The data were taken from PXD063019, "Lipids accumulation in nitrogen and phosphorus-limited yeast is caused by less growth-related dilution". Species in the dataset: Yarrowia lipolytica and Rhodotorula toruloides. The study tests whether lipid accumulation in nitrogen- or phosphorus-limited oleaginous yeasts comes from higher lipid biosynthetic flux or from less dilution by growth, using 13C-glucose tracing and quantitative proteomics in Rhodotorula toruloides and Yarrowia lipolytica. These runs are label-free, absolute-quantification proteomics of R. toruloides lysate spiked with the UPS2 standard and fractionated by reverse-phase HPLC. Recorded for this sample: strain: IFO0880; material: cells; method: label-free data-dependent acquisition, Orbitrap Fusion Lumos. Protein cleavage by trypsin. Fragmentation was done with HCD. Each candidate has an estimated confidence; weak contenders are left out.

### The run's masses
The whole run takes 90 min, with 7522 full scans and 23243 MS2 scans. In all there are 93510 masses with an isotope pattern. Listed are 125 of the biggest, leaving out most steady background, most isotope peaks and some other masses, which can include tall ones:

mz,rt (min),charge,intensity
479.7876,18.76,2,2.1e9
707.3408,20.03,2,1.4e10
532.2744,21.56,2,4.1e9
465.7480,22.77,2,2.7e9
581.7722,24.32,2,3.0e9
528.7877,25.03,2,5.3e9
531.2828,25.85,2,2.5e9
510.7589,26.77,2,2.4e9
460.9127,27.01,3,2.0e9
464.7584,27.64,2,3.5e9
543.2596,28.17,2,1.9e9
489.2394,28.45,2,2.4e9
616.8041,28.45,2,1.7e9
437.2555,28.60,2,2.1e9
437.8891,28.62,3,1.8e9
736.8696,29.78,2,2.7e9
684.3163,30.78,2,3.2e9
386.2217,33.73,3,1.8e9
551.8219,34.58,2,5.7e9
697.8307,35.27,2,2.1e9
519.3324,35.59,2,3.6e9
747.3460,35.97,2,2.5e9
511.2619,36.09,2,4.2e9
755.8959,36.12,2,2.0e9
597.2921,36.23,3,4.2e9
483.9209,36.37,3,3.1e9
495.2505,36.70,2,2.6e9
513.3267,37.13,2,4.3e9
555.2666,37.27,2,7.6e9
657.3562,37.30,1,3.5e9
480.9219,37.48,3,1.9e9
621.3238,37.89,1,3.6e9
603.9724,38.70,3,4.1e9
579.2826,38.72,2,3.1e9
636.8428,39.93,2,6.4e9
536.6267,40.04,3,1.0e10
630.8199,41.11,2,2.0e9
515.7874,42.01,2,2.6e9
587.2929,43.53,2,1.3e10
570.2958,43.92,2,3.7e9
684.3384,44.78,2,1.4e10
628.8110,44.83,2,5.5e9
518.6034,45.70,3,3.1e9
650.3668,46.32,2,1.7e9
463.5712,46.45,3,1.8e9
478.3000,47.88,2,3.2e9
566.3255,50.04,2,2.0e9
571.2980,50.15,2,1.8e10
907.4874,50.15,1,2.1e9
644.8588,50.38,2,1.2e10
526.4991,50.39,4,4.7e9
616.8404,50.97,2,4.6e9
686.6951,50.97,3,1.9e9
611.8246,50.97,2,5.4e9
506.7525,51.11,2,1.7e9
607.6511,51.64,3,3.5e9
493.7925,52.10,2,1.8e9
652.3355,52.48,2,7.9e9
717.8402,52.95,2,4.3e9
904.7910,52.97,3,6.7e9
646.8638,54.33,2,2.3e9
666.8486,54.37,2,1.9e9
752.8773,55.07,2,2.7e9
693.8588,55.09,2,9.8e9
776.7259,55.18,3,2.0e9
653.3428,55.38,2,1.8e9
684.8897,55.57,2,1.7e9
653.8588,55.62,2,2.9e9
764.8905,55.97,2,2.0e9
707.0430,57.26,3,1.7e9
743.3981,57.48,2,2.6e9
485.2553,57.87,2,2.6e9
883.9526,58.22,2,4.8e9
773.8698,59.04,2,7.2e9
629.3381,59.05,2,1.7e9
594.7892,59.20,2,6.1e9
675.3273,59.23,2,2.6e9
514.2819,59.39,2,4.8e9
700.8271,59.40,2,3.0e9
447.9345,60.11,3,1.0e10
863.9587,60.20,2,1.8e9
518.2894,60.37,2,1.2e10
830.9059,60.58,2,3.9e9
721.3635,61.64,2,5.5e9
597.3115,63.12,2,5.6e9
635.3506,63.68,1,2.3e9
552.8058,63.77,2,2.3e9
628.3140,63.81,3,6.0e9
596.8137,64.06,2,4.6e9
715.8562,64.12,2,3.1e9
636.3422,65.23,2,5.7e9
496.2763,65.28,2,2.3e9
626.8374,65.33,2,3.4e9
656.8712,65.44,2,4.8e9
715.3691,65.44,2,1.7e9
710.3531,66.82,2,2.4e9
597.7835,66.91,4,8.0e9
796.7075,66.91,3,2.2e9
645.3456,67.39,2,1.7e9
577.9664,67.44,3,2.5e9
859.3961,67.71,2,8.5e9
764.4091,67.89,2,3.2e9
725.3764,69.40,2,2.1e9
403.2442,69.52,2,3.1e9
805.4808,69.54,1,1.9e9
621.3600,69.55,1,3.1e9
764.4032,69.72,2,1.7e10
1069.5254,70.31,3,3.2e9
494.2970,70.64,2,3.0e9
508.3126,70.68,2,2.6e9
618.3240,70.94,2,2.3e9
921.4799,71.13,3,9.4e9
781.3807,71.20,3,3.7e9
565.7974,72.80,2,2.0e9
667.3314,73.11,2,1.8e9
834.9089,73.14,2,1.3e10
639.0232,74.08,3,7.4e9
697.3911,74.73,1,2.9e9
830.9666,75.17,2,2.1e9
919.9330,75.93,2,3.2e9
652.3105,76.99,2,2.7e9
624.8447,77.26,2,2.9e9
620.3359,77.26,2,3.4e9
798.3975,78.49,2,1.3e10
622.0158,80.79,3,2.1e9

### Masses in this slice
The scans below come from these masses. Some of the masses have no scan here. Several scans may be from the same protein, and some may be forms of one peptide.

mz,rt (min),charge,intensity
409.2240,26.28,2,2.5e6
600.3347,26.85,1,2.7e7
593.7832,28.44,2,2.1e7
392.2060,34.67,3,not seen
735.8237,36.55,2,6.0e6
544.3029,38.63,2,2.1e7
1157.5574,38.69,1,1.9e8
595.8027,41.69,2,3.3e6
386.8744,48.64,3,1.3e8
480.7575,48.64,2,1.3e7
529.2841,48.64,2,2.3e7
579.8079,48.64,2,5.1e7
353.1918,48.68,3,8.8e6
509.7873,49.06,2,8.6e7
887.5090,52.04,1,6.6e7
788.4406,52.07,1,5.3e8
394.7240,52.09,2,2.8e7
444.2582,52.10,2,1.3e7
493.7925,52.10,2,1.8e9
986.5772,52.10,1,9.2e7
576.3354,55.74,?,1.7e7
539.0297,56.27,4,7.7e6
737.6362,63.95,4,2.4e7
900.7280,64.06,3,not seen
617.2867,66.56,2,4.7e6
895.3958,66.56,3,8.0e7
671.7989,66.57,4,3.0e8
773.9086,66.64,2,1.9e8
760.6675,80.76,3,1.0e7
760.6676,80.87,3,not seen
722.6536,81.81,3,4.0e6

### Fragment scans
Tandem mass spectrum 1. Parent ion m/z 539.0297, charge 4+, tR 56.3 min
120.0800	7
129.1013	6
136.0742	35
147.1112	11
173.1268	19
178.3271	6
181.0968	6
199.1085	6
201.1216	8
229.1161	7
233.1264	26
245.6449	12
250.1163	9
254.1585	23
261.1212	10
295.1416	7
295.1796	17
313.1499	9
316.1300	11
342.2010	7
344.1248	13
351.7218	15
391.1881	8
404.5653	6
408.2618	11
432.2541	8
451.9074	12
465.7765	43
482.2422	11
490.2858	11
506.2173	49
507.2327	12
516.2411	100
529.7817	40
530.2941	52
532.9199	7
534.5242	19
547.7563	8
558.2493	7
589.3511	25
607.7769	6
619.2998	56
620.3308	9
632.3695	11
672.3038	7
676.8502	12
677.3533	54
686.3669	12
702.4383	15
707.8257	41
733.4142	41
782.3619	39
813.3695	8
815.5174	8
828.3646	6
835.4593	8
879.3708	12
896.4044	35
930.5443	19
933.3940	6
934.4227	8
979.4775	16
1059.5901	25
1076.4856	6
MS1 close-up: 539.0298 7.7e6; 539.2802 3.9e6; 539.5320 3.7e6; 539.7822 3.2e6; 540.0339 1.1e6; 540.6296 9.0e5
Assignment: RPHVVILDEPTNYLDRES
How sure: firm, 99%
Source protein: Elongation factor 3 (FGENESH: predicted gene_12.28, A0A0K3CMT4)
Annotated peaks:
imm(Y)	136.0742
int(LD-CO)	201.1216
int(LD)	229.1161
b4++	245.6449
b2+	254.1585
b5++	295.1796
int(PTN)	313.1499
int(ILD)	342.2010
b6++	351.7218
y3+	391.1881
b7++	408.2618
b8++	465.7765
b4+	490.2858
y4+	506.2173
b9++	530.2941
prec-H2O++++	534.5242
y9++	547.7563
b5+	589.3511
y5+	619.2998
b12++	686.3669
b6+	702.4383
y6+	782.3619
b7+	815.5174
y7-NH3+	879.3708
y7+	896.4044
b8+	930.5443
b9+	1059.5901
y9-H2O+	1076.4856

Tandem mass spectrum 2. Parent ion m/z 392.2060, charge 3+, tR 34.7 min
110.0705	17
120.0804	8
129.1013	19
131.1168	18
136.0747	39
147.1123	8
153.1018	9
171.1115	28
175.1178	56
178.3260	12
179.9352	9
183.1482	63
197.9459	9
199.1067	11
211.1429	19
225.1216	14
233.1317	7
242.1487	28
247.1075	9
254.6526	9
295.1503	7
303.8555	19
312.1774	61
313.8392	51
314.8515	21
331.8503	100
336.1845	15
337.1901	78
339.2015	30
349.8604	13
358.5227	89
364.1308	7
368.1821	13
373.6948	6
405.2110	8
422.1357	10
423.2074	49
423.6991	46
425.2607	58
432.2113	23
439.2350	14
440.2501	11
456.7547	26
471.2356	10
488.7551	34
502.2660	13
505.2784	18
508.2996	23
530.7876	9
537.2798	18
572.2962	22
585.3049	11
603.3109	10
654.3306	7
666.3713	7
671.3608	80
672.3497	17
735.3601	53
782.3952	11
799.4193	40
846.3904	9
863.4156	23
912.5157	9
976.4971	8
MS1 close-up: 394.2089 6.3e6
Assignment: TPLQYM(+15.99)LHR
How sure: firm, 99%
Source protein: Elongation factor 3 (FGENESH: predicted gene_12.28, A0A0K3CMT4)
Annotated peaks:
imm(H)	110.0705
imm(Y)	136.0747
a2+	171.1115
y1+	175.1178
b2+	199.1067
y2-NH3+	295.1503
y2+	312.1774
y5-CH4SO++	336.1845
int(PLQ)	339.2015
y8+++	358.5227
y5++	368.1821
int(LQY)	405.2110
y6-NH3++	423.6991
y3+	425.2607
y6++	432.2113
b4+	440.2501
y7-CH4SO++	456.7547
y7++	488.7551
int(PLQY)	502.2660
y8-CH4SO++	505.2784
y4-CH4SO+	508.2996
y8++	537.2798
y4+	572.2962
b5-H2O+	585.3049
b5+	603.3109
y5-CH4SO+	671.3608
y5+	735.3601
y6-CH4SO+	799.4193
y6+	863.4156
y7+	976.4971

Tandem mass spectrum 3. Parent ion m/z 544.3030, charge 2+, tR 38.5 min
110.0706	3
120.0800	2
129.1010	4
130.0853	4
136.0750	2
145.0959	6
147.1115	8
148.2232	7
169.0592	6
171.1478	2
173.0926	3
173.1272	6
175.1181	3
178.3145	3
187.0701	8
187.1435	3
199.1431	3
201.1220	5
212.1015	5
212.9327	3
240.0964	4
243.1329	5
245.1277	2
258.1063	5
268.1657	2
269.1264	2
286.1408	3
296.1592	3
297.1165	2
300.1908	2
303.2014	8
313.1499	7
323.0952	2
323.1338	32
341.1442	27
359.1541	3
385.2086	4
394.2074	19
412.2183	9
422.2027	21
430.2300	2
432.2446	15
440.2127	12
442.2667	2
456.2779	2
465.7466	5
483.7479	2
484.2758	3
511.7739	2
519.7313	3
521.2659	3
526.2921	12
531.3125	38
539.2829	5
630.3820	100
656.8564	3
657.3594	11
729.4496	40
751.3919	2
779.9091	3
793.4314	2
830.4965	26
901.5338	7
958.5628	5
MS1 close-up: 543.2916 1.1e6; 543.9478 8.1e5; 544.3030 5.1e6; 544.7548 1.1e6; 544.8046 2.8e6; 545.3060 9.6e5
Assignment: EGATVVVEGVK
How sure: firm, 99%
Source protein: Elongation factor 3 (FGENESH: predicted gene_12.28, A0A0K3CMT4)
Annotated peaks:
y1-H2O+	129.1010
y1-NH3+	130.0853
int(AT-CO)	145.0959
y1+	147.1115
b2-H2O+	169.0592
int(VV-CO)	171.1478
int(AT)	173.0926
int(TV-CO)	173.1272
b2+	187.0701
int(VV)	199.1431
int(TV)	201.1220
b3-H2O+	240.0964
b3+	258.1063
int(VEG)	286.1408
int(TVV)	300.1908
y3+	303.2014
b4-H2O+	341.1442
b4+	359.1541
int(VVEG)	385.2086
y4+	432.2446
b5-H2O+	440.2127
y9-H2O++	442.2667
y5+	531.3125
b6-H2O+	539.2829
y6+	630.3820
y7+	729.4496
y8+	830.4965
y9+	901.5338
y10+	958.5628

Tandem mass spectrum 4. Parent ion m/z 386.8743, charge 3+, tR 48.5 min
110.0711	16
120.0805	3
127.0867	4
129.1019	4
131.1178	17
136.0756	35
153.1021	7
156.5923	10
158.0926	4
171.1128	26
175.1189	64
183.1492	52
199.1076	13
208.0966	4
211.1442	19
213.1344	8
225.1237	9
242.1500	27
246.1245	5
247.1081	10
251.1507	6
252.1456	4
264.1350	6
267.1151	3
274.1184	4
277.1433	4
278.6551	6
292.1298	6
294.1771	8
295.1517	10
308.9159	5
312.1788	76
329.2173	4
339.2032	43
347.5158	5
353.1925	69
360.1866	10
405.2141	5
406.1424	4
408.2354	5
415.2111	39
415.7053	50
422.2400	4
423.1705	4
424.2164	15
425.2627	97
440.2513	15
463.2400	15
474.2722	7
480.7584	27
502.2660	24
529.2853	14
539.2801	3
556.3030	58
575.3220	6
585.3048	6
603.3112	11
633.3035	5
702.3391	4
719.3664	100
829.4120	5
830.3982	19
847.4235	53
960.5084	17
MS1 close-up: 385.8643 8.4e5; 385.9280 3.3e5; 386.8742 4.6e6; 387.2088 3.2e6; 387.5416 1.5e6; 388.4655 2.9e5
Compared with scan 2, the neutral mass is about 16.00 Da lighter. The peaks in common include that scan's b2+, b4+, b5+, y1+, y2+ and y3+. Moved by the same mass, divided by the ion's charge: that scan's y4+ to 556.3030, y5+ to 719.3664, y5++ to 360.1866, y6++ to 424.2164, y7+ to 960.5084.
Assignment: TPLQYMLHR
How sure: firm, 99%
Source protein: Elongation factor 3 (FGENESH: predicted gene_12.28, A0A0K3CMT4)
Annotated peaks:
imm(H)	110.0711
imm(Y)	136.0756
y2++	156.5923
y1-NH3+	158.0926
a2+	171.1128
y1+	175.1189
int(PL-CO)	183.1492
b2+	199.1076
int(PL)	211.1442
y3++	213.1344
int(LQ)	242.1500
int(LH)	251.1507
int(QY-CO)	264.1350
y4++	278.6551
int(QY)	292.1298
y2-NH3+	295.1517
y2+	312.1788
int(PLQ)	339.2032
y8+++	353.1925
y5++	360.1866
int(LQY)	405.2141
y3-NH3+	408.2354
y6-NH3++	415.7053
b4-H2O+	422.2400
int(QYM)	423.1705
y6++	424.2164
y3+	425.2627
b4+	440.2513
y7++	480.7584
int(PLQY)	502.2660
y8++	529.2853
y4-NH3+	539.2801
y4+	556.3030
a5+	575.3220
b5-H2O+	585.3048
b5+	603.3112
int(PLQYM)	633.3035
y5-NH3+	702.3391
y5+	719.3664
y7+	960.5084

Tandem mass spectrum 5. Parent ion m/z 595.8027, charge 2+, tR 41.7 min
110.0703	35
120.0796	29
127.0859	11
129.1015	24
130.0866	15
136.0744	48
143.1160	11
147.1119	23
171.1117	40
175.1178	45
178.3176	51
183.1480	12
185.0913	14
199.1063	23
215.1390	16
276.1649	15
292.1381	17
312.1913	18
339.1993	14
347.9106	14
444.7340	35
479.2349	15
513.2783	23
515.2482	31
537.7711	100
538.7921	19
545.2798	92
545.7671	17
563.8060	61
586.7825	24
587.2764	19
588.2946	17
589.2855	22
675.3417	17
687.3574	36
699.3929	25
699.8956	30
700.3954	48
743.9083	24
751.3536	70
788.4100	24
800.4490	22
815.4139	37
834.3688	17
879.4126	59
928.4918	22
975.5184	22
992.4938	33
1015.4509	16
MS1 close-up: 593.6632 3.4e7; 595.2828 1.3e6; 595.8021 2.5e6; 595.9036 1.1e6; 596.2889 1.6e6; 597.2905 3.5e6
Relative to scan 4, the neutral mass is about 31.99 Da heavier. The peaks in common include scan 4's b2+ and y1+. Shifted by that mass, divided by the ion's charge: scan 4's y4+ to 588.2946, y5+ to 751.3536, y7+ to 992.4938, y8++ to 545.2798.
Assignment: TPLQYM(+31.99)LHR
How sure: good, 90%
Source protein: Elongation factor 3 (FGENESH: predicted gene_12.28, A0A0K3CMT4)
Annotated peaks:
imm(H)	110.0703
imm(Y)	136.0744
a2+	171.1117
y1+	175.1178
b2+	199.1063
b3+	312.1913
int(PLQ)	339.1993
y8++	545.2798
y4+	588.2946
y5+	751.3536
b7+	879.4126
y7+	992.4938

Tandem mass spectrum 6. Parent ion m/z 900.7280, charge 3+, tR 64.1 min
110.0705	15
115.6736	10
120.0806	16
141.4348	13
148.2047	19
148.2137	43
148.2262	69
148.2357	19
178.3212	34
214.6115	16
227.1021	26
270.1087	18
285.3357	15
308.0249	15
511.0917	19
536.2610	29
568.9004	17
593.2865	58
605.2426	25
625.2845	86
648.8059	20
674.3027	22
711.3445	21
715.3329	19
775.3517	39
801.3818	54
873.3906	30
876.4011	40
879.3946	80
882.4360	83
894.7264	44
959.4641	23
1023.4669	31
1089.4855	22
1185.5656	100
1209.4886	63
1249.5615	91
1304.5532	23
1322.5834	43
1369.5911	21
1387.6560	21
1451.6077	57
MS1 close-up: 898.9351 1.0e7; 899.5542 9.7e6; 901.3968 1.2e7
Assignment: EIESHFM(+15.99)DFGLEPEFTTHNTM(+15.99)R
How sure: good, 90%
Source protein: Elongation factor 3 (FGENESH: predicted gene_12.28, A0A0K3CMT4)
Annotated peaks:
imm(H)	110.0705
imm(F)	120.0806
y10-CH4SO++	593.2865
b10++	605.2426
y10++	625.2845
y5+	674.3027
y6+	775.3517
y7+	876.4011
prec-CH4SO+++	879.3946
prec-H2O+++	894.7264
y8-CH4SO+	959.4641
y8+	1023.4669
y10-CH4SO+	1185.5656
b10+	1209.4886
y10+	1249.5615
b11-H2O+	1304.5532
b12+	1451.6077

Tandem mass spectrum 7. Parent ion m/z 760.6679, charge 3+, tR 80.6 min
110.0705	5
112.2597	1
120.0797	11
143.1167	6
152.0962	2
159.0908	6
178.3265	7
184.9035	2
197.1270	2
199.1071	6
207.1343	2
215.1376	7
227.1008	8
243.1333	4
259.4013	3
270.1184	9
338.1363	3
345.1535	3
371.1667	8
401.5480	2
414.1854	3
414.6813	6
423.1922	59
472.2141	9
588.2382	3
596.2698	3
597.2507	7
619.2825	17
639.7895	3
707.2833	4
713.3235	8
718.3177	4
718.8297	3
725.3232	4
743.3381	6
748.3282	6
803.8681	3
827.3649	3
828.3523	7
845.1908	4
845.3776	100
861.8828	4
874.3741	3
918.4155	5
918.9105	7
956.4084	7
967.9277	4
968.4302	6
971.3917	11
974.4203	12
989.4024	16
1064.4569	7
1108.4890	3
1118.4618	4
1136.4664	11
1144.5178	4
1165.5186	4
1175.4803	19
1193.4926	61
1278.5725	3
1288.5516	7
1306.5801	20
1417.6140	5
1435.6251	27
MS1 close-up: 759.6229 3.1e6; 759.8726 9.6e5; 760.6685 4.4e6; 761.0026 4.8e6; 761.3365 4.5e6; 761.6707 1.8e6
Assignment: EIESHFMDFGLEPEFTTHN
How sure: firm, 99%
Source protein: Elongation factor 3 (FGENESH: predicted gene_12.28, A0A0K3CMT4)
Annotated peaks:
imm(H)	110.0705
imm(F)	120.0797
int(EP-CO)	199.1071
a2+	215.1376
int(EP)	227.1008
b2+	243.1333
y2+	270.1184
y3+	371.1667
y7-H2O++	414.1854
y7-NH3++	414.6813
y7++	423.1922
y4+	472.2141
b10-H2O++	588.2382
b5+	596.2698
b10++	597.2507
y5+	619.2825
int(PEFTTH)	713.3235
b12++	718.3177
b6-H2O+	725.3232
b6+	743.3381
y6+	748.3282
y7-H2O+	827.3649
y7-NH3+	828.3523
y7+	845.3776
b7+	874.3741
y8-H2O+	956.4084
b8-H2O+	971.3917
y8+	974.4203
b8+	989.4024
b9-H2O+	1118.4618
b9+	1136.4664
y10+	1144.5178
b10-H2O+	1175.4803
b10+	1193.4926
a11+	1278.5725
b11-H2O+	1288.5516
b11+	1306.5801
b12-H2O+	1417.6140
b12+	1435.6251

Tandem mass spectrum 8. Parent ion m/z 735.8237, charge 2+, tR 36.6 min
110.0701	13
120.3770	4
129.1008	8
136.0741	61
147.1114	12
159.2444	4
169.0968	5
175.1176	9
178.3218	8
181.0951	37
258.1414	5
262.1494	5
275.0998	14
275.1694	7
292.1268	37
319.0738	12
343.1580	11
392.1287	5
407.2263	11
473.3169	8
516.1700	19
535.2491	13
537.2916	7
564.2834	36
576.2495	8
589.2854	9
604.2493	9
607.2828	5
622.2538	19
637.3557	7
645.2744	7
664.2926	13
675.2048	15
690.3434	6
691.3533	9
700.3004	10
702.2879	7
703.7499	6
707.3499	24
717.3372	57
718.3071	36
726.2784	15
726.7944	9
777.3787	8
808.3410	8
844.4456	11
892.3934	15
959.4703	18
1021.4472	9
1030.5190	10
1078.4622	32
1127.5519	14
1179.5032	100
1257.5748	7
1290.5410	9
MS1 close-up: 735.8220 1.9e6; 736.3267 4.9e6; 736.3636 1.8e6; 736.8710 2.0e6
Assignment: YQTGEDLEEMQK
How sure: firm, 99%
Source protein: Elongation factor 3 (FGENESH: predicted gene_12.28, A0A0K3CMT4)
Annotated peaks:
y1-H2O+	129.1008
imm(Y)	136.0741
y1+	147.1114
y2-NH3+	258.1414
b2-NH3+	275.0998
y2+	275.1694
b2+	292.1268
y4+	535.2491
y11-H2O++	645.2744
y5+	664.2926
y6+	777.3787
y7+	892.3934
y8+	1021.4472
y9+	1078.4622
y10+	1179.5032
y11-NH3+	1290.5410

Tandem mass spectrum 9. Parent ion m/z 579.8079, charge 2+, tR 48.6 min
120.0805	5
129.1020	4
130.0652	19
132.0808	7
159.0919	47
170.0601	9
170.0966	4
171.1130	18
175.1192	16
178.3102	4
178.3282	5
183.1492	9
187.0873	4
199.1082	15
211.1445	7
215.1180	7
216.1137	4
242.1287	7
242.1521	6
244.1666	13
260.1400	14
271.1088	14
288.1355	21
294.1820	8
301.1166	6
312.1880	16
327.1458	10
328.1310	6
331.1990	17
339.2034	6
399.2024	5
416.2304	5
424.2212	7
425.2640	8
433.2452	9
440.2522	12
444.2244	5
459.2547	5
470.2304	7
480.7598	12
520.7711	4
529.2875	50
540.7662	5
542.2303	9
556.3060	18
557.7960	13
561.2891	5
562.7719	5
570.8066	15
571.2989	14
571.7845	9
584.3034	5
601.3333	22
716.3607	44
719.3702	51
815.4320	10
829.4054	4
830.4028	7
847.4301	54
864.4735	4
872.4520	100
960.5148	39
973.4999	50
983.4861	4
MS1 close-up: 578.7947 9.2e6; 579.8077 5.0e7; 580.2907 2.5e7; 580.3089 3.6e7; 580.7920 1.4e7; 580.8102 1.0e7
The same neutral mass as scan 4, in a different charge state and at about the same time. The peaks in common include scan 4's y1+, y3+, y4+, y5+, y6++, y7+, y7++ and y8++.
Assignment: TPLQYMLHR
How sure: firm, 99%
Source protein: Elongation factor 3 (FGENESH: predicted gene_12.28, A0A0K3CMT4)
Annotated peaks:
a2+	171.1130
y1+	175.1192
b2+	199.1082
b3-H2O+	294.1820
int(PLQ)	339.2034
y6++	424.2212
y3+	425.2640
b4+	440.2522
y7++	480.7598
y8-NH3++	520.7711
y8++	529.2875
y4+	556.3060
prec-H2O++	570.8066
prec-NH3++	571.2989
y5+	719.3702
y7+	960.5148

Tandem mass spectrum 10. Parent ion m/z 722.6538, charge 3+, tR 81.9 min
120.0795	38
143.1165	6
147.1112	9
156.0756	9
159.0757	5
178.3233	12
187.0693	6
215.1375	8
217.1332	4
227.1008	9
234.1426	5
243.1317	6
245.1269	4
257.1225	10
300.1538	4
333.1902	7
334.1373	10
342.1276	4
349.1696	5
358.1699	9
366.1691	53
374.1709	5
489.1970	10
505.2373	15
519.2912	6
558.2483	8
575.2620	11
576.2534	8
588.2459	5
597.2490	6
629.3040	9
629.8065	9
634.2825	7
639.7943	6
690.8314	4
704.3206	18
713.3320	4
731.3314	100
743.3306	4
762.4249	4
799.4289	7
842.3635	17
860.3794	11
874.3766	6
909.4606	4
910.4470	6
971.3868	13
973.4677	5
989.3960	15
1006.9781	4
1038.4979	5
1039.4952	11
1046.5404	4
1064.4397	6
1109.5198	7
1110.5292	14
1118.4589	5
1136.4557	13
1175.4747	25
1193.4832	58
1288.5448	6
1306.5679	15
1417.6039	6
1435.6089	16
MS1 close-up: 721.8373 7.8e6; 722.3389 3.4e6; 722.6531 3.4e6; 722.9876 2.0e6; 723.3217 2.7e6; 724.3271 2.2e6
Relative to scan 7, the neutral mass is about 114.04 Da lighter. The peaks in common include that scan's b6+, b7+, b8+, b9+, b10+, b10++, b11+ and b12+. Shifted by that mass: that scan's y2+ to 156.0756 (y1+ here), y3+ to 257.1225 (y2+ here), y4+ to 358.1699 (y3+ here), y5+ to 505.2373 (y4+ here), y6+ to 634.2825 (y5+ here).
Assignment: EIESHFMDFGLEPEFTTH
How sure: firm, 99%
Source protein: Elongation factor 3 (FGENESH: predicted gene_12.28, A0A0K3CMT4)
Annotated peaks:
imm(F)	120.0795
y1+	156.0756
a2+	215.1375
int(EP)	227.1008
b2+	243.1317
y2+	257.1225
int(GLE)	300.1538
y3+	358.1699
y6++	366.1691
int(PEF)	374.1709
y4+	505.2373
b10-H2O++	588.2459
b10++	597.2490
y5+	634.2825
y6+	731.3314
b6+	743.3306
y7-H2O+	842.3635
y7+	860.3794
b7+	874.3766
b8-H2O+	971.3868
b8+	989.3960
b9-H2O+	1118.4589
b9+	1136.4557
b10-H2O+	1175.4747
b10+	1193.4832
b11+	1306.5679
b12-H2O+	1417.6039
b12+	1435.6089

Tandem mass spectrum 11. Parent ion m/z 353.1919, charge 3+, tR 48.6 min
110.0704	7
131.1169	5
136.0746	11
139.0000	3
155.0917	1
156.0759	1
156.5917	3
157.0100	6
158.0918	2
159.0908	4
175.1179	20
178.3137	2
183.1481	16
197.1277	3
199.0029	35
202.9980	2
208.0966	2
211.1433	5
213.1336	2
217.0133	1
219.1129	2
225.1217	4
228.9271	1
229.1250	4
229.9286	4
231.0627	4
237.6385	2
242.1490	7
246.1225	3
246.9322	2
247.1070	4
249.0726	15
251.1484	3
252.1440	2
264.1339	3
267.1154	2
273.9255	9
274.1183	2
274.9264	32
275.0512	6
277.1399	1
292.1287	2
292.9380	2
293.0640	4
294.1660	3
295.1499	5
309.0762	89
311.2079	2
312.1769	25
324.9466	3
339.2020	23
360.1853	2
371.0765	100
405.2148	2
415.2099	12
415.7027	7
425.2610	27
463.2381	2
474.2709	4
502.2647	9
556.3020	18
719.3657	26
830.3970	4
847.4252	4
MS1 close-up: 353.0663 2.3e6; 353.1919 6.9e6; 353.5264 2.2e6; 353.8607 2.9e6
Against scan 4, this peptide measures about 101.05 Da lighter. The peaks in common include that scan's y1+, y2+, y2++, y3+, y3++, y4+, y5+ and y5++. Shifted by that mass: scan 4's b4+ to 339.2020 (b3+ here), b5+ to 502.2647 (b4+ here).
Assignment: PLQYMLHR
How sure: firm, 99%
Source protein: Elongation factor 3 (FGENESH: predicted gene_12.28, A0A0K3CMT4)
Annotated peaks:
imm(H)	110.0704
imm(Y)	136.0746
y2++	156.5917
y1-NH3+	158.0918
y1+	175.1179
a2+	183.1481
b2+	211.1433
y3++	213.1336
y2-H2O+	294.1660
y2-NH3+	295.1499
a3+	311.2079
y2+	312.1769
b3+	339.2020
y5++	360.1853
int(LQY)	405.2148
y6-NH3++	415.7027
y3+	425.2610
a4+	474.2709
b4+	502.2647
y4+	556.3020
y5+	719.3657
y6-NH3+	830.3970
y6+	847.4252

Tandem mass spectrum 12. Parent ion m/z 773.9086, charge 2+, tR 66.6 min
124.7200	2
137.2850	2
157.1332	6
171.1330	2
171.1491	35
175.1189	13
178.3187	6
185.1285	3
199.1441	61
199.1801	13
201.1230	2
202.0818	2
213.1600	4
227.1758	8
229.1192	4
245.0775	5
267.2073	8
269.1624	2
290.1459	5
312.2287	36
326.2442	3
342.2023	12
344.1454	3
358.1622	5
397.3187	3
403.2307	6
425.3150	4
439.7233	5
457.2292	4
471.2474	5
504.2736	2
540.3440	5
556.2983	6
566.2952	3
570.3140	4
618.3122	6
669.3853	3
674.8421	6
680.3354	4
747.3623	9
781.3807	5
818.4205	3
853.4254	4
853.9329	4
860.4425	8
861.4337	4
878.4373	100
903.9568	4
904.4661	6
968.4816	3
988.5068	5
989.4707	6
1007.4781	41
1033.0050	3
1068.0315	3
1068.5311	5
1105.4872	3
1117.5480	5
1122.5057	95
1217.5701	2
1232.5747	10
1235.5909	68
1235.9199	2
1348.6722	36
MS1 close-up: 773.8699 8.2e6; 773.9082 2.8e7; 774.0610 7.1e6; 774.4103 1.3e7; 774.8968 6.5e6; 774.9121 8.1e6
Assignment: VVILDEPTNYLDR
How sure: firm, 99%
Source protein: Elongation factor 3 (FGENESH: predicted gene_12.28, A0A0K3CMT4)
Annotated peaks:
a2+	171.1491
y1+	175.1189
b2+	199.1441
int(IL-CO)	199.1801
int(LD-CO)	201.1230
int(VI)	213.1600
int(IL)	227.1758
int(LD)	229.1192
int(DE)	245.0775
y2+	290.1459
b3+	312.2287
int(VIL)	326.2442
int(ILD)	342.2023
int(LDE)	358.1622
a4+	397.3187
y3+	403.2307
b4+	425.3150
y7++	439.7233
int(ILDE)	471.2474
b5+	540.3440
y4+	566.2952
b6+	669.3853
y11++	674.8421
y5+	680.3354
y6+	781.3807
y7+	878.4373
y8-H2O+	989.4707
y8+	1007.4781
y9-NH3+	1105.4872
y9+	1122.5057
y10-H2O+	1217.5701
y10+	1235.5909
y11+	1348.6722

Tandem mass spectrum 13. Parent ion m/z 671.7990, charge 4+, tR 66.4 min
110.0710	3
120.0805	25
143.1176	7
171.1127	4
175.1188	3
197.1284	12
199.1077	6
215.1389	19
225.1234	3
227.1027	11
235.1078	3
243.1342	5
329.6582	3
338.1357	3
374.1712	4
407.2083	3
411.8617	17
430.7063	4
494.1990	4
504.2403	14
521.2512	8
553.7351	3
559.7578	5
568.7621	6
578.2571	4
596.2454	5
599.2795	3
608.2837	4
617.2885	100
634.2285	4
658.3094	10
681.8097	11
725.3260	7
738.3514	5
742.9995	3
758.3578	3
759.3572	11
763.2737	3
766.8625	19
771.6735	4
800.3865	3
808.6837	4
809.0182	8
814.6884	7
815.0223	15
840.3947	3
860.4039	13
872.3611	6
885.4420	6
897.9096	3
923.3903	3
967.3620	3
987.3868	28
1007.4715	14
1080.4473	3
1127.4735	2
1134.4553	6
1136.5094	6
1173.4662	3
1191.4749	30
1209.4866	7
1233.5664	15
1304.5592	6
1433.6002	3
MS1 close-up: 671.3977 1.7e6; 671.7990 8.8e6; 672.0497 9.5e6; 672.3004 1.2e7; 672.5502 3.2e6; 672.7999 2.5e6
Relative to scan 6, the neutral mass is about 16.00 Da lighter. Recurring here: scan 6's b10+. Shifted by that mass: scan 6's y5+ to 658.3094, y6+ to 759.3572, y7+ to 860.4039, y8+ to 1007.4715, y10+ to 1233.5664.
Assignment: EIESHFM(+15.99)DFGLEPEFTTHNTMR
How sure: firm, 99%
Source protein: Elongation factor 3 (FGENESH: predicted gene_12.28, A0A0K3CMT4)
Annotated peaks:
imm(H)	110.0710
imm(F)	120.0805
int(GL-CO)	143.1176
int(GL)	171.1127
y1+	175.1188
int(EP-CO)	199.1077
a2+	215.1389
b2-H2O+	225.1234
int(EP)	227.1027
b2+	243.1342
y5++	329.6582
int(PEF)	374.1712
y3+	407.2083
y10+++	411.8617
y7++	430.7063
b8-H2O++	494.1990
y8++	504.2403
y4+	521.2512
y9-H2O++	559.7578
y9++	568.7621
b5-H2O+	578.2571
b10-H2O++	596.2454
y10-H2O++	608.2837
y10++	617.2885
y5+	658.3094
y11++	681.8097
b6-H2O+	725.3260
y12++	738.3514
y6+	759.3572
y13++	766.8625
y19+++	771.6735
y20+++	814.6884
y20+++ isotope	815.0223
y14++	840.3947
y7+	860.4039
b7-H2O+	872.3611
y15++	897.9096
b8-H2O+	987.3868
y8+	1007.4715
b9-H2O+	1134.4553
y9+	1136.5094
b10-H2O+	1191.4749
b10+	1209.4866
y10+	1233.5664
b11-H2O+	1304.5592
b12-H2O+	1433.6002

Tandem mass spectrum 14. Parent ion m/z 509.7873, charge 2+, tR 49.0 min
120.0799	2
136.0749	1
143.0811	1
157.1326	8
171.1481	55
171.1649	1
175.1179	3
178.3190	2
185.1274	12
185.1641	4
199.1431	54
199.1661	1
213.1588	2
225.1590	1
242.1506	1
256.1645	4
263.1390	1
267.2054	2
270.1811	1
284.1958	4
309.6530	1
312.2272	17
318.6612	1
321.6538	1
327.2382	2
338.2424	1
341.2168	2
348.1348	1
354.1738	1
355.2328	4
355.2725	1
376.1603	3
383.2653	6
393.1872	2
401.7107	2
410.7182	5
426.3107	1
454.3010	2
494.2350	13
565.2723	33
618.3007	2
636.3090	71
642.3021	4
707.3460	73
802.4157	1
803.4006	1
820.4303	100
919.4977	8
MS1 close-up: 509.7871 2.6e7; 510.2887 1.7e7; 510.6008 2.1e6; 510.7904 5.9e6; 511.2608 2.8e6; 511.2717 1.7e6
Assignment: VVLAAATW(+31.99)R
How sure: good, 90%
Source protein: Elongation factor 3 (FGENESH: predicted gene_12.28, A0A0K3CMT4)
Annotated peaks:
int(AA)	143.0811
int(LA-CO)	157.1326
a2+	171.1481
y1+	175.1179
int(LA)	185.1274
int(VL-CO)	185.1641
b2+	199.1431
int(VL)	213.1588
int(LAA)	256.1645
int(VLA)	284.1958
y5-H2O++	309.6530
b3+	312.2272
y5++	318.6612
y6++	354.1738
int(VLAA)	355.2328
a4+	355.2725
y2-NH3+	376.1603
b4+	383.2653
y2+	393.1872
y7-H2O++	401.7107
y7++	410.7182
b5+	454.3010
y3+	494.2350
y4+	565.2723
y5-H2O+	618.3007
y5+	636.3090
y6+	707.3460
y7-H2O+	802.4157
y7-NH3+	803.4006
y7+	820.4303
y8+	919.4977

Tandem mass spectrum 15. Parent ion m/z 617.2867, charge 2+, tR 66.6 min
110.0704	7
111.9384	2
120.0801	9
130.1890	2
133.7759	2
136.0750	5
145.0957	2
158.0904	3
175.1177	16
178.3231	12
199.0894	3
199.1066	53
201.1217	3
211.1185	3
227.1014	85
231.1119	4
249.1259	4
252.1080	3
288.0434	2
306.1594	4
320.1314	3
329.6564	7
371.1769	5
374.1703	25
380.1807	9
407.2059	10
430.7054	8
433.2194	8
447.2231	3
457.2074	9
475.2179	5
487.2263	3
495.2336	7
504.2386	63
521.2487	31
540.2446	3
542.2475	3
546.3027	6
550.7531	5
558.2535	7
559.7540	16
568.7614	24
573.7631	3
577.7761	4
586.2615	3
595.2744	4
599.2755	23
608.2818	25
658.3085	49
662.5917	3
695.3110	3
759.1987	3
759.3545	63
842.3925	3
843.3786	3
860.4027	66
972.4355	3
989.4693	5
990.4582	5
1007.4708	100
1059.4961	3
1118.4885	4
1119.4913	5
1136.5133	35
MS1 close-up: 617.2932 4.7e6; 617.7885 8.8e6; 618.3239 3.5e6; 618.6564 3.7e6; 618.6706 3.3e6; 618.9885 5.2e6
Relative to scan 13, the neutral mass is about 1450.61 Da lighter. The peaks in common include that scan's y5++, y6+, y7+, y7++, y8+, y8++, y9+ and y9++.
Assignment: PEFTTHNTMR
How sure: firm, 99%
Source protein: Elongation factor 3 (FGENESH: predicted gene_12.28, A0A0K3CMT4)
Annotated peaks:
imm(H)	110.0704
imm(F)	120.0801
y1-NH3+	158.0904
y1+	175.1177
a2+	199.1066
b2+	227.1014
int(HN)	252.1080
y2+	306.1594
y5++	329.6564
y6-H2O++	371.1769
b3+	374.1703
y6++	380.1807
y3+	407.2059
y7++	430.7054
a4+	447.2231
b4-H2O+	457.2074
b4+	475.2179
int(FTTH)	487.2263
y8-H2O++	495.2336
y8++	504.2386
y4+	521.2487
b5-H2O+	558.2535
y9-H2O++	559.7540
y9++	568.7614
prec-H2O++	608.2818
y5+	658.3085
b6-H2O+	695.3110
y6+	759.3545
y7-H2O+	842.3925
y7-NH3+	843.3786
y7+	860.4027
y8-H2O+	989.4693
y8+	1007.4708
y9-NH3+	1119.4913
y9+	1136.5133

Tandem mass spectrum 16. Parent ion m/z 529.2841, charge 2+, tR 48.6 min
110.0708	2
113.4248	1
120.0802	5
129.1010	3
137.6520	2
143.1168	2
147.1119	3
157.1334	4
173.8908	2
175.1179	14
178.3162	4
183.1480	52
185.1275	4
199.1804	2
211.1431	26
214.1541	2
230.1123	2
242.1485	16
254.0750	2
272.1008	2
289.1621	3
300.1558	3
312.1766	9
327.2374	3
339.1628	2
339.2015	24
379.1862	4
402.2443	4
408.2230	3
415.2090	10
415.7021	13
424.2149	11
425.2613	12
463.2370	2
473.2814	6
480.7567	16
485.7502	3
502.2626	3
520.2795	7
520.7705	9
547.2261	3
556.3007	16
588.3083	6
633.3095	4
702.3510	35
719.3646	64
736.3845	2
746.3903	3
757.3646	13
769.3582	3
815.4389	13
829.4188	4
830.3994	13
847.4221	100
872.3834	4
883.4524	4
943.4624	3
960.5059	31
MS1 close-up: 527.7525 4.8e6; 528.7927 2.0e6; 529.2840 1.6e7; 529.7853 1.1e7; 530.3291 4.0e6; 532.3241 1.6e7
Same neutral mass as scan 11, at another charge and at about the same time. Shared peaks include scan 11's b3+, b4+, y1+, y2+, y3+, y4+, y5+ and y6+.
Assignment: PLQYMLHR
How sure: firm, 99%
Source protein: Elongation factor 3 (FGENESH: predicted gene_12.28, A0A0K3CMT4)
Annotated peaks:
imm(H)	110.0708
y1+	175.1179
a2+	183.1480
b2+	211.1431
int(LQ-CO)	214.1541
int(LQ)	242.1485
y2+	312.1766
b3+	339.2015
y6-NH3++	415.7021
y6++	424.2149
y3+	425.2613
y7++	480.7567
b4+	502.2626
prec-H2O++	520.2795
prec-NH3++	520.7705
y4+	556.3007
b5+	633.3095
y5+	719.3646
b6+	746.3903
y6-NH3+	830.3994
y6+	847.4221
b7+	883.4524
y7+	960.5059

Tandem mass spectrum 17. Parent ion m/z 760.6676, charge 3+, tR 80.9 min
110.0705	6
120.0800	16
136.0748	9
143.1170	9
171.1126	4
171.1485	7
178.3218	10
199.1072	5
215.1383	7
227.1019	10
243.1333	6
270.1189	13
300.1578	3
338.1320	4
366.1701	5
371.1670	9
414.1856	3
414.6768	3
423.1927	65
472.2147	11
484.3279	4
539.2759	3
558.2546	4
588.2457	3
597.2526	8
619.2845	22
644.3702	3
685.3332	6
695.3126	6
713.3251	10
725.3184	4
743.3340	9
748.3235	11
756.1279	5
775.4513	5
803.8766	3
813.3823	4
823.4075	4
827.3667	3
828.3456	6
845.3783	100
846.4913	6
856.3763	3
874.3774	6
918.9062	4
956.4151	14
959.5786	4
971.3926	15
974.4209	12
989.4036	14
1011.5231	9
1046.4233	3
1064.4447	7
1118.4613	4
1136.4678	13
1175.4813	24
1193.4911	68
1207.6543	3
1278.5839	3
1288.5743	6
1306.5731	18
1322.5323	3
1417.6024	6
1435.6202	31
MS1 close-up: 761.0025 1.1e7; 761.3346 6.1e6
The same precursor as scan 7 and at about the same time. Shared peaks include scan 7's y2+, y3+, y4+, y5+, y6+, y7+, y7++ and y8+.
Assignment: EIESHFMDFGLEPEFTTHN
How sure: firm, 99%
Source protein: Elongation factor 3 (FGENESH: predicted gene_12.28, A0A0K3CMT4)
Annotated peaks:
imm(H)	110.0705
imm(F)	120.0800
int(GL-CO)	143.1170
int(GL)	171.1126
int(EP-CO)	199.1072
a2+	215.1383
int(EP)	227.1019
b2+	243.1333
y2+	270.1189
int(GLE)	300.1578
y3+	371.1670
y7-H2O++	414.1856
y7-NH3++	414.6768
y7++	423.1927
y4+	472.2147
b10-H2O++	588.2457
b10++	597.2526
y5+	619.2845
int(PEFTTH)	713.3251
b6-H2O+	725.3184
b6+	743.3340
y6+	748.3235
y7-H2O+	827.3667
y7-NH3+	828.3456
y7+	845.3783
b7+	874.3774
y8-H2O+	956.4151
b8-H2O+	971.3926
y8+	974.4209
b8+	989.4036
b9-H2O+	1118.4613
b9+	1136.4678
b10-H2O+	1175.4813
b10+	1193.4911
a11+	1278.5839
b11-H2O+	1288.5743
b11+	1306.5731
b12-H2O+	1417.6024
b12+	1435.6202

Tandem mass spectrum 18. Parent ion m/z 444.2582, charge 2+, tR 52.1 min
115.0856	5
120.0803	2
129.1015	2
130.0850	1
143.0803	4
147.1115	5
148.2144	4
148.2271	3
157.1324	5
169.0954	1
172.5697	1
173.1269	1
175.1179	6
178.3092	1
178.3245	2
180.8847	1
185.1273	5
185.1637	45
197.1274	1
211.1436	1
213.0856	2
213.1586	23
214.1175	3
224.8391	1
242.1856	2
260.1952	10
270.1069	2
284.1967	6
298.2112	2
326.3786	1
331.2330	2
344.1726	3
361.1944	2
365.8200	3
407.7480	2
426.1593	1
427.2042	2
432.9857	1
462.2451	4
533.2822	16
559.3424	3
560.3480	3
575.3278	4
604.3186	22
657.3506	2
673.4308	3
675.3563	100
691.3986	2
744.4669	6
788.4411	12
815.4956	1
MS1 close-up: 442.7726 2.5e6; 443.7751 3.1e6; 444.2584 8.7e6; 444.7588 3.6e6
Assignment: VLAAATWR
How sure: firm, 99%
Source protein: Elongation factor 3 (FGENESH: predicted gene_12.28, A0A0K3CMT4)
Annotated peaks:
int(AA-CO)	115.0856
int(AA)	143.0803
int(LA-CO)	157.1324
y1+	175.1179
int(LA)	185.1273
a2+	185.1637
b2+	213.1586
int(AAA)	214.1175
b3+	284.1967
y2-NH3+	344.1726
y2+	361.1944
y3+	462.2451
y4+	533.2822
y5+	604.3186
y6-H2O+	657.3506
y6+	675.3563
y7+	788.4411

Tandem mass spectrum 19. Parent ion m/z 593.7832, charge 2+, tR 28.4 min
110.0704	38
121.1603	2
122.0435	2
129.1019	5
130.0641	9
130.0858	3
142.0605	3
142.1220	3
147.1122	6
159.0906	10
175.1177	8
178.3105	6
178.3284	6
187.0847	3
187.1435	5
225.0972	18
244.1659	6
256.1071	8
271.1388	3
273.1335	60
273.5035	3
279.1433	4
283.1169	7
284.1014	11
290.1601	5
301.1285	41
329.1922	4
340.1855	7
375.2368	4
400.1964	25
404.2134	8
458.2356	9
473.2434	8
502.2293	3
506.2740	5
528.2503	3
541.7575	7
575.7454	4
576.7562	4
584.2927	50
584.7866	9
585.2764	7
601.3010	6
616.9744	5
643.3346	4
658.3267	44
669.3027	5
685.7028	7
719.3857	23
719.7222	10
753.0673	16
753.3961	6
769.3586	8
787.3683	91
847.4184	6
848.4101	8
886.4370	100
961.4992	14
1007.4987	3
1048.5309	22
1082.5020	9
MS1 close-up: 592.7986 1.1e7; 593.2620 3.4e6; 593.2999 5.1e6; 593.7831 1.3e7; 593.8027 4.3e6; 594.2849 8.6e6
Assignment: NWVEGQGSGPR
How sure: firm, 99%
Source protein: Elongation factor 3 (FGENESH: predicted gene_12.28, A0A0K3CMT4)
Annotated peaks:
imm(W)	159.0906
y1+	175.1177
a2+	273.1335
b2-H2O+	283.1169
b2-NH3+	284.1014
b2+	301.1285
y3+	329.1922
b3+	400.1964
y5+	473.2434
y10-NH3++	528.2503
prec-NH3++	585.2764
y6+	601.3010
y7+	658.3267
y8-H2O+	769.3586
y8+	787.3683
y9+	886.4370

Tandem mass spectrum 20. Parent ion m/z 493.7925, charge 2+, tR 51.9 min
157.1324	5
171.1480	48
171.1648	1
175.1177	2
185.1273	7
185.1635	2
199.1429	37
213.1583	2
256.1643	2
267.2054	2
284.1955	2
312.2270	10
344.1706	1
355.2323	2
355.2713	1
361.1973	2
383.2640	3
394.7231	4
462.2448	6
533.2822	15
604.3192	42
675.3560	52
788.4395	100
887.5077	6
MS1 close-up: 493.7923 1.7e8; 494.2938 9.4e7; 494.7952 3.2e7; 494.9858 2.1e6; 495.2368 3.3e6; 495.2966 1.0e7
Relative to scan 14, the neutral mass is about 31.99 Da lighter. Shared peaks include that scan's b2+, b3+, b4+ and y1+. Moved by the same mass: that scan's y2+ to 361.1973, y3+ to 462.2448, y4+ to 533.2822, y5+ to 604.3192, y6+ to 675.3560.
Assignment: VVLAAATWR
How sure: firm, 99%
Source protein: Elongation factor 3 (FGENESH: predicted gene_12.28, A0A0K3CMT4)
Annotated peaks:
int(LA-CO)	157.1324
a2+	171.1480
y1+	175.1177
int(LA)	185.1273
int(VL-CO)	185.1635
b2+	199.1429
int(VL)	213.1583
int(LAA)	256.1643
int(VLA)	284.1955
b3+	312.2270
y2-NH3+	344.1706
int(VLAA)	355.2323
a4+	355.2713
y2+	361.1973
b4+	383.2640
y7++	394.7231
y3+	462.2448
y4+	533.2822
y5+	604.3192
y6+	675.3560
y7+	788.4395
y8+	887.5077

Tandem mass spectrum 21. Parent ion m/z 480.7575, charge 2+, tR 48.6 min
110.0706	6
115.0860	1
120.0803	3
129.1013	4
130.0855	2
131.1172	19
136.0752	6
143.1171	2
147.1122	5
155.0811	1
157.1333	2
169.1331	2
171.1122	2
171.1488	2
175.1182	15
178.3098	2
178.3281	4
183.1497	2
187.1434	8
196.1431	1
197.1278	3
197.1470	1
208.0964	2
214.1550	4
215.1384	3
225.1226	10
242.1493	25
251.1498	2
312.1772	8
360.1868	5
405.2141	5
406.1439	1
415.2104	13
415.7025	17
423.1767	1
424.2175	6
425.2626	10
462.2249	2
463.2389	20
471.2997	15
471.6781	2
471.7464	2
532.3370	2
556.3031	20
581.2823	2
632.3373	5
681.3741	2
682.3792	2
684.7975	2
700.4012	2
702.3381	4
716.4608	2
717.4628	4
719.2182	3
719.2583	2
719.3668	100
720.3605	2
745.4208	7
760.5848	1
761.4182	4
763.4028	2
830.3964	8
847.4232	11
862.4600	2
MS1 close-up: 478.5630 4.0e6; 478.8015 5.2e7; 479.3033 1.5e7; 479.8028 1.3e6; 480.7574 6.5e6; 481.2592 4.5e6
Relative to scan 16, this peptide measures about 97.05 Da lighter. The two peak together, so the shorter may have broken off the longer in the ion source. Shared peaks include scan 16's y1+, y2+, y3+, y4+, y5+, y6+ and y6++. Shifted by that mass: scan 16's b3+ to 242.1493 (b2+ here), b4+ to 405.2141 (b3+ here).
Assignment: LQYMLHR
How sure: firm, 99%
Source protein: Elongation factor 3 (FGENESH: predicted gene_12.28, A0A0K3CMT4)
Annotated peaks:
imm(H)	110.0706
imm(Y)	136.0752
y1+	175.1182
a2+	214.1550
b2-NH3+	225.1226
b2+	242.1493
int(LH)	251.1498
y2+	312.1772
y5++	360.1868
b3+	405.2141
y6-NH3++	415.7025
y6++	424.2175
y3+	425.2626
y4+	556.3031
y5-NH3+	702.3381
y5+	719.3668
y6-NH3+	830.3964
y6+	847.4232

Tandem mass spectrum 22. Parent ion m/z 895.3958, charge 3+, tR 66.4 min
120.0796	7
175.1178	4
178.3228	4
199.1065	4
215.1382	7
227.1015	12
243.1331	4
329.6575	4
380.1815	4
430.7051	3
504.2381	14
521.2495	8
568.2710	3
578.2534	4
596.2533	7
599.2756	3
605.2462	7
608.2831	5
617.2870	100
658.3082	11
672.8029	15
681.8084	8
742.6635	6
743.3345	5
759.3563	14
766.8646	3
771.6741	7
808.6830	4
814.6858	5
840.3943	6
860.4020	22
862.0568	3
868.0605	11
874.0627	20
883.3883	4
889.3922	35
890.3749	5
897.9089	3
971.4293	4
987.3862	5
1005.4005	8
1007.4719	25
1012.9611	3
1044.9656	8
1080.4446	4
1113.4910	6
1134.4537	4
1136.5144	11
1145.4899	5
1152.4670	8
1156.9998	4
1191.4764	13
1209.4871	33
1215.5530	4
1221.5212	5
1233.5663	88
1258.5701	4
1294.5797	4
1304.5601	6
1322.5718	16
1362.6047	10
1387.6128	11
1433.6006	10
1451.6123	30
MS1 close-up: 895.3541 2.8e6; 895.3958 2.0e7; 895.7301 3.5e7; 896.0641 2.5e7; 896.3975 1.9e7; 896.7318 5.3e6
Same neutral mass as scan 13, in a different charge state and at about the same time. Shared peaks include that scan's y10+, y10++, y11++, y13++, y14++, y15++, y19+++ and y20+++.
Assignment: EIESHFM(+15.99)DFGLEPEFTTHNTMR
How sure: firm, 99%
Source protein: Elongation factor 3 (FGENESH: predicted gene_12.28, A0A0K3CMT4)
Annotated peaks:
imm(F)	120.0796
y1+	175.1178
int(EP-CO)	199.1065
a2+	215.1382
int(EP)	227.1015
b2+	243.1331
y5++	329.6575
y6++	380.1815
y7++	430.7051
y8++	504.2381
y4+	521.2495
b5-H2O+	578.2534
b10++	605.2462
y10-H2O++	608.2831
y10++	617.2870
y5+	658.3082
y11-H2O++	672.8029
y11++	681.8084
b6+	743.3345
y6+	759.3563
y13++	766.8646
y19+++	771.6741
y20+++	814.6858
y14++	840.3943
y7+	860.4020
prec-CH4SO+++	874.0627
prec-H2O+++	889.3922
b7+	890.3749
y15++	897.9089
y16++	971.4293
b8-H2O+	987.3862
b8+	1005.4005
y8+	1007.4719
y17-CH4SO++	1012.9611
y17++	1044.9656
y18++	1113.4910
b9-H2O+	1134.4537
y9+	1136.5144
b10-CH4SO+	1145.4899
b9+	1152.4670
y19++	1156.9998
b10-H2O+	1191.4764
b10+	1209.4871
y10-H2O+	1215.5530
y20++	1221.5212
y10+	1233.5663
b11-CH4SO+	1258.5701
a11+	1294.5797
b11-H2O+	1304.5601
b11+	1322.5718
y11+	1362.6047
b12-CH4SO+	1387.6128
b12-H2O+	1433.6006
b12+	1451.6123

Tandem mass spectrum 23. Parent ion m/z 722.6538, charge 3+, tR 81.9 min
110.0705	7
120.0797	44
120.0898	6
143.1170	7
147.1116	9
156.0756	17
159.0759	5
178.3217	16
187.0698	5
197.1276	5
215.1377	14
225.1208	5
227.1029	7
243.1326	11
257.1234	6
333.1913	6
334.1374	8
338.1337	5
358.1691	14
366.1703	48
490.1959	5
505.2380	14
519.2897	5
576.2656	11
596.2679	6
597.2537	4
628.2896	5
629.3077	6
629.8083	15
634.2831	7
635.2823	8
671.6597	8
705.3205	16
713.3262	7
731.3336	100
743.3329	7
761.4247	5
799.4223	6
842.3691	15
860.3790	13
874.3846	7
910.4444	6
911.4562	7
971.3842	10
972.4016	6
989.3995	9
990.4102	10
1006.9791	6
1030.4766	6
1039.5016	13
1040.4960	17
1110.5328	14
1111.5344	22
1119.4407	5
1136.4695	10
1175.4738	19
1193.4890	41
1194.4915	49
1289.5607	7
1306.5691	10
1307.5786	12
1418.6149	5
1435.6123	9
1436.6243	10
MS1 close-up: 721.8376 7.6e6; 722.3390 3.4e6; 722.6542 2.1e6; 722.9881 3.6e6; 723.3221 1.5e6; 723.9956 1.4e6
The same precursor as scan 10 and at about the same time. Shared peaks include scan 10's y1+, y2+, y3+, y4+, y5+, y6+, y6++ and y7+.
Assignment: EIESHFMDFGLEPEFTTH
How sure: firm, 99%
Source protein: Elongation factor 3 (FGENESH: predicted gene_12.28, A0A0K3CMT4)
Annotated peaks:
imm(H)	110.0705
imm(F)	120.0797
y1+	156.0756
a2+	215.1377
b2-H2O+	225.1208
int(EP)	227.1029
b2+	243.1326
y2+	257.1234
y3+	358.1691
y6++	366.1703
y4+	505.2380
int(PEFTT)	576.2656
b5+	596.2679
b10++	597.2537
y5+	634.2831
y6-H2O+	713.3262
y6+	731.3336
b6+	743.3329
y7-H2O+	842.3691
y7+	860.3790
b8-H2O+	971.3842
b8+	989.3995
b8+ isotope	990.4102
y9+	1030.4766
b9+	1136.4695
b10-H2O+	1175.4738
b10+	1193.4890
b10+ isotope	1194.4915
b11+	1306.5691
b11+ isotope	1307.5786
b12+	1435.6123
b12+ isotope	1436.6243

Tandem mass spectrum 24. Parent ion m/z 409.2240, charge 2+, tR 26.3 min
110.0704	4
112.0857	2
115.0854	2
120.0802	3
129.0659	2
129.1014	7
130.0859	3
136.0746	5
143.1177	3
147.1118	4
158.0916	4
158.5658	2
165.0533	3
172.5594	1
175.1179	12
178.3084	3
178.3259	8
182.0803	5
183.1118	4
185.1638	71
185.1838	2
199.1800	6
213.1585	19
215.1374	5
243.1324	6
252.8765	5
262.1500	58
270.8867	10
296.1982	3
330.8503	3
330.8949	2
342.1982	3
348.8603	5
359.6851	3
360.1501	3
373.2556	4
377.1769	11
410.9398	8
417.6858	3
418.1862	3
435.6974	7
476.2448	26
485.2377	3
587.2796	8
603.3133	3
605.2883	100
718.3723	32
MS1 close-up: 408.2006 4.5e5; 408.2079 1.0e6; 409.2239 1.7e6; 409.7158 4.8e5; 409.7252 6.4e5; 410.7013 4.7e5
Assignment: VLEVDSR
How sure: good, 95%
Source protein: Elongation factor 3 (FGENESH: predicted gene_12.28, A0A0K3CMT4)
Annotated peaks:
imm(R-NH3)	112.0857
y1-NH3+	158.0916
y1+	175.1179
a2+	185.1638
b2+	213.1585
int(LE-CO)	215.1374
int(LE)	243.1324
y2+	262.1500
b3+	342.1982
y6++	359.6851
y3-NH3+	360.1501
y3+	377.1769
y4+	476.2448
y5-H2O+	587.2796
y5+	605.2883
y6+	718.3723

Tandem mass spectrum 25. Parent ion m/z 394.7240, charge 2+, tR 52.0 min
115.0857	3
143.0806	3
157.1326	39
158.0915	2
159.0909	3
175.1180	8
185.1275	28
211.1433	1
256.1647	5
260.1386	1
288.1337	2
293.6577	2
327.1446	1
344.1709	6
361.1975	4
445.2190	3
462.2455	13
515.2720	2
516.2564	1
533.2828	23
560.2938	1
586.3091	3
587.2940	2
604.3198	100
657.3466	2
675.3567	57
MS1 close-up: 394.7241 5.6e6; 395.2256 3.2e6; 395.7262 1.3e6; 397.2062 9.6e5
Relative to scan 18, this peptide measures about 99.07 Da lighter. The two peak together, so the shorter may have broken off the longer in the ion source. The peaks in common include scan 18's y1+, y2+, y3+, y4+, y5+ and y6+. Shifted by that mass: that scan's b3+ to 185.1275 (b2+ here).
Assignment: LAAATWR
How sure: firm, 99%
Source protein: Elongation factor 3 (FGENESH: predicted gene_12.28, A0A0K3CMT4)
Annotated peaks:
int(AA-CO)	115.0857
int(AA)	143.0806
a2+	157.1326
y1-NH3+	158.0915
imm(W)	159.0909
y1+	175.1180
b2+	185.1275
b3+	256.1647
int(TW-CO)	260.1386
int(TW)	288.1337
y5-H2O++	293.6577
y2-NH3+	344.1709
y2+	361.1975
y3-NH3+	445.2190
y3+	462.2455
y4-H2O+	515.2720
y4-NH3+	516.2564
y4+	533.2828
y5-H2O+	586.3091
y5-NH3+	587.2940
y5+	604.3198
y6-H2O+	657.3466
y6+	675.3567

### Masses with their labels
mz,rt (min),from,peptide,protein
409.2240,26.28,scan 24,VLEVDSR,Elongation factor 3 (A0A0K3CMT4)
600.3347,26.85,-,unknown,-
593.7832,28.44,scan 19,NWVEGQGSGPR,Elongation factor 3 (A0A0K3CMT4)
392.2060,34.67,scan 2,TPLQYM(+15.99)LHR,Elongation factor 3 (A0A0K3CMT4)
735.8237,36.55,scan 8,YQTGEDLEEMQK,Elongation factor 3 (A0A0K3CMT4)
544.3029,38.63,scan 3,EGATVVVEGVK,Elongation factor 3 (A0A0K3CMT4)
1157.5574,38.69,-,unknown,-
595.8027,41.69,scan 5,TPLQYM(+31.99)LHR,Elongation factor 3 (A0A0K3CMT4)
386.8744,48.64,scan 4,TPLQYMLHR,Elongation factor 3 (A0A0K3CMT4)
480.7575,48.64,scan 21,LQYMLHR,Elongation factor 3 (A0A0K3CMT4)
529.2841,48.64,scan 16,PLQYMLHR,Elongation factor 3 (A0A0K3CMT4)
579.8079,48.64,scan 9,TPLQYMLHR,Elongation factor 3 (A0A0K3CMT4)
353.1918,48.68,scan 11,PLQYMLHR,Elongation factor 3 (A0A0K3CMT4)
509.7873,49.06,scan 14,VVLAAATW(+31.99)R,Elongation factor 3 (A0A0K3CMT4)
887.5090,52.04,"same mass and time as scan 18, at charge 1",VLAAATWR,Elongation factor 3 (A0A0K3CMT4)
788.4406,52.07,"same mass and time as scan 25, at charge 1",LAAATWR,Elongation factor 3 (A0A0K3CMT4)
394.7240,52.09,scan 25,LAAATWR,Elongation factor 3 (A0A0K3CMT4)
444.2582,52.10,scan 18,VLAAATWR,Elongation factor 3 (A0A0K3CMT4)
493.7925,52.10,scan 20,VVLAAATWR,Elongation factor 3 (A0A0K3CMT4)
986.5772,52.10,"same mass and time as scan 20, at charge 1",VVLAAATWR,Elongation factor 3 (A0A0K3CMT4)
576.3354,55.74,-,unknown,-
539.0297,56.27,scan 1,RPHVVILDEPTNYLDRES,Elongation factor 3 (A0A0K3CMT4)
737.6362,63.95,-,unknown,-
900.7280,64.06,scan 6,EIESHFM(+15.99)DFGLEPEFTTHNTM(+15.99)R,Elongation factor 3 (A0A0K3CMT4)
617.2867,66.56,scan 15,PEFTTHNTMR,Elongation factor 3 (A0A0K3CMT4)
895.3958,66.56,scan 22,EIESHFM(+15.99)DFGLEPEFTTHNTMR,Elongation factor 3 (A0A0K3CMT4)
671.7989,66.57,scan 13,EIESHFM(+15.99)DFGLEPEFTTHNTMR,Elongation factor 3 (A0A0K3CMT4)
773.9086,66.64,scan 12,VVILDEPTNYLDR,Elongation factor 3 (A0A0K3CMT4)
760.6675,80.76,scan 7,EIESHFMDFGLEPEFTTHN,Elongation factor 3 (A0A0K3CMT4)
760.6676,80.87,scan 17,EIESHFMDFGLEPEFTTHN,Elongation factor 3 (A0A0K3CMT4)
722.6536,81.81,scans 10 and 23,EIESHFMDFGLEPEFTTH,Elongation factor 3 (A0A0K3CMT4)

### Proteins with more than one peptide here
- Scans 1, 2, 3, 4, 5, 6, 7, 8, 9, 10, 11, 12, 13, 14, 15, 16, 17, 18, 19, 20, 21, 22, 23, 24 and 25: 16 peptides of Elongation factor 3 (FGENESH: predicted gene_12.28, A0A0K3CMT4). These scans cover residues 791-811, 826-836, 883-889, 904-925, 935-961 and 1007-1017 of its 1073 residues.